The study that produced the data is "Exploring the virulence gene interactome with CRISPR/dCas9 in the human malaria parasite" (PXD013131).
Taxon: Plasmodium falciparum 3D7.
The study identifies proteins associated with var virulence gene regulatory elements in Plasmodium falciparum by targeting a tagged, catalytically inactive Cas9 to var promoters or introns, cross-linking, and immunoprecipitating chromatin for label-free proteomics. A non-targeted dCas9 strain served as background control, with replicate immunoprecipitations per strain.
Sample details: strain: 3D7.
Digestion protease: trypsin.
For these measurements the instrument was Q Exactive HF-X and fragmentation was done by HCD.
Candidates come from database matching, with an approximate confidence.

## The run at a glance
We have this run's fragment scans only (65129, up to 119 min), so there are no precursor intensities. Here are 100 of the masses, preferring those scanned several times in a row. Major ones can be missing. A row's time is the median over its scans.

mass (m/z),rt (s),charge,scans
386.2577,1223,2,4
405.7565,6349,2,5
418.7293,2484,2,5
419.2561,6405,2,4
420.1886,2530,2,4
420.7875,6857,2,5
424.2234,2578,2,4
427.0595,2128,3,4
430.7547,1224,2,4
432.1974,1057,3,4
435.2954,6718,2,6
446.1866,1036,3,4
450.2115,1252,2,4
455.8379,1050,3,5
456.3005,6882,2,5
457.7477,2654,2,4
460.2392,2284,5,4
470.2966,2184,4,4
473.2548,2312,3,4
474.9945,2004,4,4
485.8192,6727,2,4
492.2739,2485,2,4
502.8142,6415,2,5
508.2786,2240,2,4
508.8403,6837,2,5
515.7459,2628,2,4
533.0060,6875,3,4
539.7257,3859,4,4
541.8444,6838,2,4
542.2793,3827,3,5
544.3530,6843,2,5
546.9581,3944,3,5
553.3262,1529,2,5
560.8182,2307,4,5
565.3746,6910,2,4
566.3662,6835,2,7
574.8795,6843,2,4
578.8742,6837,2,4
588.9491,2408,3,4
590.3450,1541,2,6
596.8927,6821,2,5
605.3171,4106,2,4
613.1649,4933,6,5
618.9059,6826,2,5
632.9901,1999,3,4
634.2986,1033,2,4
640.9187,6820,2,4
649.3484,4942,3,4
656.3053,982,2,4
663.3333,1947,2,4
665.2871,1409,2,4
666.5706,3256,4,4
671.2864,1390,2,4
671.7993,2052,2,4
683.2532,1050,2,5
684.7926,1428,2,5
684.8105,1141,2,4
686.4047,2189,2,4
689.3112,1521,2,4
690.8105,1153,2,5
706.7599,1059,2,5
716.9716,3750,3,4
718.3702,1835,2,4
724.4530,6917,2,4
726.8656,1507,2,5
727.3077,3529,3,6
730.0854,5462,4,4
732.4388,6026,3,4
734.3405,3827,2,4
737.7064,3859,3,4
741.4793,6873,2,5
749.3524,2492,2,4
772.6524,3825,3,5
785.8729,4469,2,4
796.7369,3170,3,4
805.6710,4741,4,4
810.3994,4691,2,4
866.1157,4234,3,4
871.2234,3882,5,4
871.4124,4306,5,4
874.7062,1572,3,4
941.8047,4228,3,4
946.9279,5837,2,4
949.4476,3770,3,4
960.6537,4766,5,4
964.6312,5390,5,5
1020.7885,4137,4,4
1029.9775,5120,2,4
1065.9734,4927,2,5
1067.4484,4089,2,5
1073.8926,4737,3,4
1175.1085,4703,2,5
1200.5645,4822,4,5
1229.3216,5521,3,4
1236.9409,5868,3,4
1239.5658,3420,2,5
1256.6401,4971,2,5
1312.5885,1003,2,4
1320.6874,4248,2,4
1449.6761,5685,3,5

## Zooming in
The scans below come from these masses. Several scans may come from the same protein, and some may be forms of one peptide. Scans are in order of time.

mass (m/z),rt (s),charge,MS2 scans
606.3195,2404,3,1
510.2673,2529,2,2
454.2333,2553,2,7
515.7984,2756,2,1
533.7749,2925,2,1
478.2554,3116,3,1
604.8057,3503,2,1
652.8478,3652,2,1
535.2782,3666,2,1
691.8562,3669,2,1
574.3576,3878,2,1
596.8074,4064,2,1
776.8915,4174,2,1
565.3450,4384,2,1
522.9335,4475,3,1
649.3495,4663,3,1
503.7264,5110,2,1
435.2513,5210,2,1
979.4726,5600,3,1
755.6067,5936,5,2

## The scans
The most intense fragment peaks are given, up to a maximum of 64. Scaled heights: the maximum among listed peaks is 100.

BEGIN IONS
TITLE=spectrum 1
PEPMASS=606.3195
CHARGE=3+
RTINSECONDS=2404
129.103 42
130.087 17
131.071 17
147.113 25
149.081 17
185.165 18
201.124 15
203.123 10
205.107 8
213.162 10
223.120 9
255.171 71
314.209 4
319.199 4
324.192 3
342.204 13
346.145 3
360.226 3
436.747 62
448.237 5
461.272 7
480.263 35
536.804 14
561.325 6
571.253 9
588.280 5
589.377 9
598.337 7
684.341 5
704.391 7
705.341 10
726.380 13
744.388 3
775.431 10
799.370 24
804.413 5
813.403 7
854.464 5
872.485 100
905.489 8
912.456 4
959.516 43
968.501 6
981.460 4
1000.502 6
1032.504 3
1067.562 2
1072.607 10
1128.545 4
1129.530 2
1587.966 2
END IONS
Peptide: NNRDAIDLSEKLEATK, probability 99%
What each peak is: 129.103: y1-H2O; 147.113: y1; 799.370: b7; 130.087: y1-NH3; 571.253: b5; 905.489: y8; 561.325: y5; 448.237: y4; 684.341: b6; 319.199: y3; 981.460: b9-H2O; 912.456: b8; 1128.545: b10

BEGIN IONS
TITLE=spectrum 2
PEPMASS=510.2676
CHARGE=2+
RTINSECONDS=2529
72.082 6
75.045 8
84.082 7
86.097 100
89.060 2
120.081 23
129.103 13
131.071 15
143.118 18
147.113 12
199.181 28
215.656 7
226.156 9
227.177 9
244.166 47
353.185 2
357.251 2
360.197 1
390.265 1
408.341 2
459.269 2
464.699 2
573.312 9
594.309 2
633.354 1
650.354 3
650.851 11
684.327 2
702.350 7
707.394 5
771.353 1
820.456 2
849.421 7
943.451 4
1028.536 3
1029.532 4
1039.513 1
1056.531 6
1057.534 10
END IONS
Peptide: GIFENVNAR, probability 99%
What each peak is: 86.097: imm. L/I; 120.081: imm. F; 143.118: a2; 573.312: y5; 702.350: y6; 849.421: y7; 72.082: imm. V; 459.269: y4; 360.197: y3

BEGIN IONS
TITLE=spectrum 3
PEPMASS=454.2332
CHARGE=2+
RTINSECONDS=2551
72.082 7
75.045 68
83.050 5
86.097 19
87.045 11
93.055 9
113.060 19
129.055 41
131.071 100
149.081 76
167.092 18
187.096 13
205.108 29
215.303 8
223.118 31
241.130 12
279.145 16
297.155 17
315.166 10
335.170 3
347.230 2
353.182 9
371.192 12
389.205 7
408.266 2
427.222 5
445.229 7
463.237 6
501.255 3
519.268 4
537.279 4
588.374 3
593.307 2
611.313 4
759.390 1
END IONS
Peptide: not identified

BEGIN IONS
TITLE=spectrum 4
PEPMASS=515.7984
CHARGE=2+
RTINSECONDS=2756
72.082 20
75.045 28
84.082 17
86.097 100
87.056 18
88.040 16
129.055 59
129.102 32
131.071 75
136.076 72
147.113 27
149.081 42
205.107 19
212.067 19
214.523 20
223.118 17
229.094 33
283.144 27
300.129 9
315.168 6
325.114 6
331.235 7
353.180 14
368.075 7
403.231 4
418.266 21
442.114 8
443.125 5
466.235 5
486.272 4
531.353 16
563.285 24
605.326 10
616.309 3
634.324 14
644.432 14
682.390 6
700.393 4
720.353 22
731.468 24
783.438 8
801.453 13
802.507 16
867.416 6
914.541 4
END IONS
Peptide: NNASLISLAK, probability 99%
What each peak is: 86.097: imm. L/I; 229.094: b2; 129.102: y1-H2O; 147.113: y1; 731.468: y7; 418.266: y4; 212.067: b2-NH3; 87.056: a1; 84.082: imm. K-NH3; 802.507: y8; 531.353: y5; 644.432: y6; 300.129: b3; 331.235: y3
Probable second peptide in the scan: LTRDITTLAPSTMK, charge 3, m/z 516.62; its peaks: 466.235: y4; 563.285: y5; 634.324: y6; 801.453: b7

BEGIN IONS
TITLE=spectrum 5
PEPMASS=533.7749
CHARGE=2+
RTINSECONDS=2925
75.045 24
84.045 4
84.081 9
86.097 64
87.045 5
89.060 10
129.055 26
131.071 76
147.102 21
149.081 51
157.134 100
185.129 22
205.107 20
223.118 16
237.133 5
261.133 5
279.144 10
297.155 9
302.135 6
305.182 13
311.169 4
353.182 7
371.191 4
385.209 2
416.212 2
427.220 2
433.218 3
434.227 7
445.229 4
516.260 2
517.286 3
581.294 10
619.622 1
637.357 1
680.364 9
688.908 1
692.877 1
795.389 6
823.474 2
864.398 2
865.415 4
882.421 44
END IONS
Peptide: AISDVFEGTK, probability 99%
What each peak is: 157.134: a2; 86.097: imm. L/I; 882.421: y8; 185.129: b2; 305.182: y3; 581.294: y5; 680.364: y6; 84.081: imm. K-NH3; 434.227: y4; 795.389: y7; 302.135: int. SDV; 84.045: imm. E-H2O; 416.212: y4-H2O

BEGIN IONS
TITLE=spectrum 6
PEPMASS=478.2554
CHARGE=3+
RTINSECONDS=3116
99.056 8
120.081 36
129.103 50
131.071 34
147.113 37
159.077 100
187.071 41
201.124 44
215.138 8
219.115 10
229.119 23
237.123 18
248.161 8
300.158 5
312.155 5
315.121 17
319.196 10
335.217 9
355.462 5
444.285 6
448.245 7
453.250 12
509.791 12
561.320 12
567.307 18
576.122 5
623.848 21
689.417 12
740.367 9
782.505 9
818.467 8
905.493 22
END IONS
Compared with scan 1, this peptide measures about 384.19 Da lighter. Recurring here: scan 1's y1, y3, y4, y5 and y8.
Peptide: DAIDLSEKLEATK, probability 99%
What each peak is: 159.077: a2; 129.103: y1-H2O; 201.124: int. LS; 187.071: b2; 147.113: y1; 229.119: int. ID; 905.493: y8; 623.848: y11^2+; 567.307: y10^2+; 561.320: y5; 453.250: y8^2+; 509.791: y9^2+; 689.417: y6; 319.196: y3; 818.467: y7; 248.161: y2; 448.245: y4; 300.158: b3

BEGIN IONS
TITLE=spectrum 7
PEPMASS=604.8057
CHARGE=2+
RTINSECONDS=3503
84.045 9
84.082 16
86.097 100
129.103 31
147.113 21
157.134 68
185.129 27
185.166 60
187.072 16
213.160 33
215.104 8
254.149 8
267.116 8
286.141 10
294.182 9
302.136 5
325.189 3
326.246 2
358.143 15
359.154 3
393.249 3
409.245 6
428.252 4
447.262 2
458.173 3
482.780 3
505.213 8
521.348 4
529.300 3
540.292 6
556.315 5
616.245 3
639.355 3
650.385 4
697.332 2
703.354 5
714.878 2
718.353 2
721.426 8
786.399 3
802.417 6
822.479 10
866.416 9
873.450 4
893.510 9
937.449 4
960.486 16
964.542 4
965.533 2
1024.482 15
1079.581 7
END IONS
Peptide: ALSAYM(+15.99)FYVK, probability 99%
What each peak is: 86.097: imm. L/I; 157.134: a2; 129.103: y1-H2O; 185.129: b2; 147.113: y1; 84.082: imm. K-NH3; 960.486: y8-CH4SO; 1024.482: y8; 866.416: y6; 254.149: b3-H2O; 802.417: y6-CH4SO; 409.245: y3; 703.354: y5; 556.315: y4; 873.450: y7-CH4SO; 937.449: y7; 458.173: int. YM(+15.99)F; 325.189: b4-H2O; 639.355: y5-CH4SO

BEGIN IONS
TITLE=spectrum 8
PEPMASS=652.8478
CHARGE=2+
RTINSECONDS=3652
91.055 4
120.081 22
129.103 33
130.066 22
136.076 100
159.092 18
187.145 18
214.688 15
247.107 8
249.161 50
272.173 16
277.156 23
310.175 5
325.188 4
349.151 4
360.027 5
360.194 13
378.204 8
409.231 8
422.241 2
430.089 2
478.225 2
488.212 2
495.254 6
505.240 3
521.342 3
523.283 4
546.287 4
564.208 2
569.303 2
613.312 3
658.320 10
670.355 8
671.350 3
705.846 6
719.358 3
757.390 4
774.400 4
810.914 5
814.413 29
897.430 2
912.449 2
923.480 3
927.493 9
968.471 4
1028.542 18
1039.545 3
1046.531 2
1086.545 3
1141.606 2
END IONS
Peptide: YLTLGVYNAYK, probability 99%
What each peak is: 136.076: imm. Y; 249.161: a2; 129.103: y1-H2O; 814.413: y7; 277.156: b2; 1028.542: y9; 360.194: b3-H2O; 658.320: y5; 927.493: y8; 378.204: b3; 495.254: y4; 310.175: y2; 349.151: int. YNA; 757.390: y6; 478.225: y4-NH3; 1141.606: y10

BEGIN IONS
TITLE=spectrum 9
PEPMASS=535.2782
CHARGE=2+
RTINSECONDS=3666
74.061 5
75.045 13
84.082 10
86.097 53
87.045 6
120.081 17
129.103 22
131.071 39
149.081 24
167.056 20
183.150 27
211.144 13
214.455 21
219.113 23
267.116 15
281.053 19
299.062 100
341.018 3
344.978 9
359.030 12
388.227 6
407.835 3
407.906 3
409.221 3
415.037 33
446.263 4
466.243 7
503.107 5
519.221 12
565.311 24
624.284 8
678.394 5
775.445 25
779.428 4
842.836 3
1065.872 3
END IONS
Peptide: YMPIVGFSR, probability 95%
What each peak is: 86.097: imm. L/I; 775.445: y7; 565.311: y5; 120.081: imm. F; 267.116: a2; 466.243: y4; 388.227: y7^2+; 678.394: y6; 409.221: y3

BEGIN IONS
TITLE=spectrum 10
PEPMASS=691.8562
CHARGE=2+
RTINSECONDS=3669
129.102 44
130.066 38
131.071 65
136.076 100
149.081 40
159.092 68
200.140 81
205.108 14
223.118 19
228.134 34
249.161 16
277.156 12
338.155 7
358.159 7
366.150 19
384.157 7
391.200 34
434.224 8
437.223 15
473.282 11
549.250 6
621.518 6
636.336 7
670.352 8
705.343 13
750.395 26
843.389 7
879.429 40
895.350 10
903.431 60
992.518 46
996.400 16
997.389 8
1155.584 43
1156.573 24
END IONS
Peptide: NLYLENYANIR, probability 99%
What each peak is: 136.076: imm. Y; 200.140: a2; 992.518: y8; 1155.584: y9; 879.429: y7; 391.200: b3; 228.134: b2; 750.395: y6; 249.161: int. LY-CO; 277.156: int. LY; 473.282: y4; 636.336: y5

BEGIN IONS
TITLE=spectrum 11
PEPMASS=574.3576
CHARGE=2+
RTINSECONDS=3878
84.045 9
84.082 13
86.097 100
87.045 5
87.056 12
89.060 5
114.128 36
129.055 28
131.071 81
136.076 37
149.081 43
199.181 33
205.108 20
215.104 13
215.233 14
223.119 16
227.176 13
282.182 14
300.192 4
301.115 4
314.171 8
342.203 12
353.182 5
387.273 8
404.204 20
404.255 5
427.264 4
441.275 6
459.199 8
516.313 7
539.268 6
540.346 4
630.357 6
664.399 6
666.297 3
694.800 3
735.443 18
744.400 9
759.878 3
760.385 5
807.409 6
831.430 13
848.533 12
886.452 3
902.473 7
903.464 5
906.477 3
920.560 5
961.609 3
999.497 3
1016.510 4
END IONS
Peptide: VSLLALFKEK, probability 99%
What each peak is: 86.097: imm. L/I; 735.443: y6; 282.182: b3-H2O; 84.082: imm. K-NH3; 848.533: y7; 84.045: imm. E-H2O; 516.313: y9-NH3^2+; 664.399: y5; 404.255: y3; 300.192: b3; 961.609: y8

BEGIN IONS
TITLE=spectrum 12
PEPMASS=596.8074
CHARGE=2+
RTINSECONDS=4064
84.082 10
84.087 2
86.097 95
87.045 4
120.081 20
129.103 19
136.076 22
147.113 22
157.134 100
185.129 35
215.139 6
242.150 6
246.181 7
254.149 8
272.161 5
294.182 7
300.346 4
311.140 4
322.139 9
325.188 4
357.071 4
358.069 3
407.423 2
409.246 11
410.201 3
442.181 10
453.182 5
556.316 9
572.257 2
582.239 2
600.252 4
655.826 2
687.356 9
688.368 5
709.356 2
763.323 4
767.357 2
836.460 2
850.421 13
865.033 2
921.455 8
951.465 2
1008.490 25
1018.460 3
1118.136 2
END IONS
Against scan 7, the neutral mass is about 16.00 Da lighter. Recurring here: scan 7's b2, y1, y3 and y4. Moved by the same mass: that scan's y5 to 687.356, y6 to 850.421, y7 to 921.455, y8 to 1008.490.
Peptide: ALSAYMFYVK, probability 99%
What each peak is: 157.134: a2; 86.097: imm. L/I; 185.129: b2; 1008.490: y8; 136.076: imm. Y; 147.113: y1; 120.081: imm. F; 129.103: y1-H2O; 850.421: y6; 409.246: y3; 442.181: int. YMF; 84.082: imm. K-NH3; 687.356: y5; 322.139: int. SAY; 556.316: y4; 254.149: b3-H2O; 921.455: y7; 246.181: y2; 272.161: b3; 453.182: int. SAYM; 311.140: int. FY; 325.188: b4-H2O

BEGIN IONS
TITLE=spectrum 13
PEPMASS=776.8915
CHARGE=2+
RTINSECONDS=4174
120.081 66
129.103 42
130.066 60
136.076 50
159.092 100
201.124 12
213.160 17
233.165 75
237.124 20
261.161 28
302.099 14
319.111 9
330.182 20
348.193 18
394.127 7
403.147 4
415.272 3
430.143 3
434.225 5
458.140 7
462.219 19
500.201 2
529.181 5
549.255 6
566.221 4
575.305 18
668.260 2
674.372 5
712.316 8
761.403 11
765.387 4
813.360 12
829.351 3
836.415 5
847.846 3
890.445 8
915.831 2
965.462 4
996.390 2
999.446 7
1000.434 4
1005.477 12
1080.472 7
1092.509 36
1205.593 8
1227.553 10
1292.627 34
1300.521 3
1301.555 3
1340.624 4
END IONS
Peptide: FLSLSDESVLGEEK, probability 99%
What each peak is: 233.165: a2; 120.081: imm. F; 129.103: y1-H2O; 1092.509: y10; 1292.627: y12; 261.161: b2; 330.182: b3-H2O; 462.219: y4; 575.305: y5; 348.193: b3; 213.160: int. VL; 1005.477: y9; 201.124: int. LS; 761.403: y7; 890.445: y8; 1205.593: y11; 674.372: y6

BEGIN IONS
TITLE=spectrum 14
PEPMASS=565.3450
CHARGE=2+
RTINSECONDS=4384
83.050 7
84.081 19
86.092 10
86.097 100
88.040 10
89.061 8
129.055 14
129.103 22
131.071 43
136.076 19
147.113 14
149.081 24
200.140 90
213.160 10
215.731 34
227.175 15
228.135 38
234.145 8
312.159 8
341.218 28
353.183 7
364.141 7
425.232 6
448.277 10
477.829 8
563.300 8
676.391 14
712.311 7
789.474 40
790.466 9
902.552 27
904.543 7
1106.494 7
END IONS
Peptide: NLIILDTLSK, probability 99%
What each peak is: 86.097: imm. L/I; 200.140: a2; 789.474: y7; 228.135: b2; 341.218: b3; 902.552: y8; 129.103: y1-H2O; 84.081: imm. K-NH3; 227.175: int. LI; 676.391: y6; 147.113: y1; 448.277: y4; 88.040: imm. D; 234.145: y2; 563.300: y5

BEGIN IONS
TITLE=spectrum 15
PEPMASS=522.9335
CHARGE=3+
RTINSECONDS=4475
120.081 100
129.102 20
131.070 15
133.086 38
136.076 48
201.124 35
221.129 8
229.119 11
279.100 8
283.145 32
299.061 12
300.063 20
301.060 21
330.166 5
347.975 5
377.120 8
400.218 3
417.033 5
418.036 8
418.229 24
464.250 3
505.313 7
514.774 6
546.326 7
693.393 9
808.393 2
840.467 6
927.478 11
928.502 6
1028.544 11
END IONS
Peptide: FYDITSFFKPSSK, probability 99%
What each peak is: 120.081: imm. F; 136.076: imm. Y; 201.124: int. DI-CO; 283.145: a2; 418.229: y4; 129.102: y1-H2O; 229.119: int. DI; 1028.544: y9; 693.393: y6; 279.100: int. YD; 546.326: y5; 514.774: y9^2+; 840.467: y7; 330.166: int. DIT; 400.218: y4-H2O; 464.250: y8^2+

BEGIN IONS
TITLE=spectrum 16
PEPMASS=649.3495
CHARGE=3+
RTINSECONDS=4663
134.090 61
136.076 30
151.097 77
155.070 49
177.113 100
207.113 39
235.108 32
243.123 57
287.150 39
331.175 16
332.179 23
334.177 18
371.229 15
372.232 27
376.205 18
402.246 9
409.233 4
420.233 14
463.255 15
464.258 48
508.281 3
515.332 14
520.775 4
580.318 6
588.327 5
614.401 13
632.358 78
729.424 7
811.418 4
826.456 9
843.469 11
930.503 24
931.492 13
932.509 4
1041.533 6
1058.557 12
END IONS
Peptide: SFVLSSPGIQSNDVLNIR, probability 99%
What each peak is: 207.113: a2; 235.108: b2; 930.503: y8; 334.177: b3; 515.332: y4; 614.401: y5; 1058.557: y9; 843.469: y7; 402.246: y3; 729.424: y6; 1041.533: y9-NH3; 520.775: y9-H2O^2+

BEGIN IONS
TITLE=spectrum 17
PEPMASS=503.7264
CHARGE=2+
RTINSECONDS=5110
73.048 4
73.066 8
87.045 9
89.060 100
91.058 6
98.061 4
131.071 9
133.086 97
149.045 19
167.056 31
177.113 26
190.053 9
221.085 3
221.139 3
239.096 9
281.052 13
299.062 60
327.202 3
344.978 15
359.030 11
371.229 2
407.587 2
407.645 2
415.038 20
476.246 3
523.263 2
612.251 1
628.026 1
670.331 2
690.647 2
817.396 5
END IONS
Peptide: (+42.01)-M(+15.99)FFNFSR, probability 90%
What each peak is: 190.053: b1; 817.396: y6; 670.331: y5; 523.263: y4

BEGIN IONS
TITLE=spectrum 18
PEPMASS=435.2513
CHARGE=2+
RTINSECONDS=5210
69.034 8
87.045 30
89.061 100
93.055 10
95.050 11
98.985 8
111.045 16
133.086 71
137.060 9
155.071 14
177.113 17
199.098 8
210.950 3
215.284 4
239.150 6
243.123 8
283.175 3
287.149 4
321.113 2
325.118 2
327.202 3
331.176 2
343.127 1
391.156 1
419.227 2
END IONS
Peptide: unassigned

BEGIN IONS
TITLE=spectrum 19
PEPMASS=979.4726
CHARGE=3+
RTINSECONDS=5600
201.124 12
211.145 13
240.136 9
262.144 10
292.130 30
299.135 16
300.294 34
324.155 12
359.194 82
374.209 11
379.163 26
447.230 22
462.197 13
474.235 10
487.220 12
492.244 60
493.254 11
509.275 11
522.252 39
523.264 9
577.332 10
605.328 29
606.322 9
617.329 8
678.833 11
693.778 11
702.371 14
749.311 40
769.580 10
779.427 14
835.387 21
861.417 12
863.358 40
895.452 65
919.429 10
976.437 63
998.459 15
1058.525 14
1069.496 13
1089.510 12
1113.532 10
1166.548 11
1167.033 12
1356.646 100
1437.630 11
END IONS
Peptide: ISYQLPPEYFDNLPSNYPLYYPDK, probability 90%
What each peak is: 1356.646: y11; 359.194: y3; 895.452: y7; 492.244: b4; 749.311: int. PPEYFD; 522.252: y4; 292.130: int. YQ; 605.328: b5; 379.163: int. SYQ; 299.135: int. PSN; 702.371: b6; 1058.525: y8; 211.145: int. LP; 1069.496: y17^2+; 462.197: int. PSNY; 201.124: b2; 487.220: int. PPEY; 324.155: int. PPE; 374.209: int. YPL; 678.833: y11^2+; 1166.548: y19^2+; 474.235: b4-H2O; 577.332: a5; 262.144: y2

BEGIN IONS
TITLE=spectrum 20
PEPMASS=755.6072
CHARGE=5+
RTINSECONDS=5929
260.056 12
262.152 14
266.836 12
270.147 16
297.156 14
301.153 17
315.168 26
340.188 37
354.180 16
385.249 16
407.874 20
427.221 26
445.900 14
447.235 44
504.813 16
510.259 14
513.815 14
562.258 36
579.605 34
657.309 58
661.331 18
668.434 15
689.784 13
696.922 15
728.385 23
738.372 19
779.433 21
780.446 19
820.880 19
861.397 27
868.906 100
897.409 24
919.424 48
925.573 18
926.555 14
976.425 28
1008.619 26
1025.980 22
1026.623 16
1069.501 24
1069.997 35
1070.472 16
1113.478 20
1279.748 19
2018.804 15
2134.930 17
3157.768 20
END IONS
Peptide: not identified

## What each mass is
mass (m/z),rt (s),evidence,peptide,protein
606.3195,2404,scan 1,NNRDAIDLSEKLEATK,Eukaryotic translation initiation factor 4E (O97266)
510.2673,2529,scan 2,GIFENVNAR,Replication factor C subunit 1 (O96271)
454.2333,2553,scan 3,unknown,-
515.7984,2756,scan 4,NNASLISLAK,Fumarate hydratase (Q8I2N6)
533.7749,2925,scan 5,AISDVFEGTK,"60S ribosomal protein L1, putative (Q8IL58)"
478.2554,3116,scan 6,DAIDLSEKLEATK,Eukaryotic translation initiation factor 4E (O97266)
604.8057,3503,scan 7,ALSAYM(+15.99)FYVK,High mobility group protein B2 (Q8IB14)
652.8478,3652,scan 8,YLTLGVYNAYK,Fumarate hydratase (Q8I2N6)
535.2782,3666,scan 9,YMPIVGFSR,Signal peptidase complex subunit 3 (Q8I3A5)
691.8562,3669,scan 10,NLYLENYANIR,Citrate synthase (Q8I6U7)
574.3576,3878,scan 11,VSLLALFKEK,"40S ribosomal protein S23, putative (O97248)"
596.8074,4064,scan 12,ALSAYMFYVK,High mobility group protein B2 (Q8IB14)
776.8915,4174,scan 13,FLSLSDESVLGEEK,"Endoplasmin, putative (Q8I0V4)"
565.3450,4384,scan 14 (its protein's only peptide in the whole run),NLIILDTLSK,Acyl-CoA synthetase (Q8I0X2) (rests on one peptide)
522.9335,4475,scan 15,FYDITSFFKPSSK,Replication factor C subunit 1 (O96271)
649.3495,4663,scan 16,SFVLSSPGIQSNDVLNIR,Uncharacterized protein (C0H4L6)
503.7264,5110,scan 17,(+42.01)-M(+15.99)FFNFSR,peptidylprolyl isomerase (Q8IAW1)
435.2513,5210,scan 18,unknown,-
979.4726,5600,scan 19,ISYQLPPEYFDNLPSNYPLYYPDK,Signal peptidase complex subunit 3 (Q8I3A5)
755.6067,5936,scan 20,unknown,-

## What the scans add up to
- Scans 1 and 6: 2 peptides of Eukaryotic translation initiation factor 4E (PF3D7_0315100, O97266). These scans cover residues 9-24 of its 227 residues.
- Scans 2 and 15: 2 peptides of Replication factor C subunit 1 (PF3D7_0219600, O96271). These scans cover residues 93-105 and 400-408 of its 904 residues.
- Scans 4 and 8: 2 peptides of Fumarate hydratase (PF3D7_0927300, Q8I2N6). These scans cover residues 212-222 and 594-603 of its 681 residues.
- Scans 9 and 19: 2 peptides of Signal peptidase complex subunit 3 (PF3D7_0904400, Q8I3A5). These scans cover residues 147-155 and 162-185 of its 185 residues.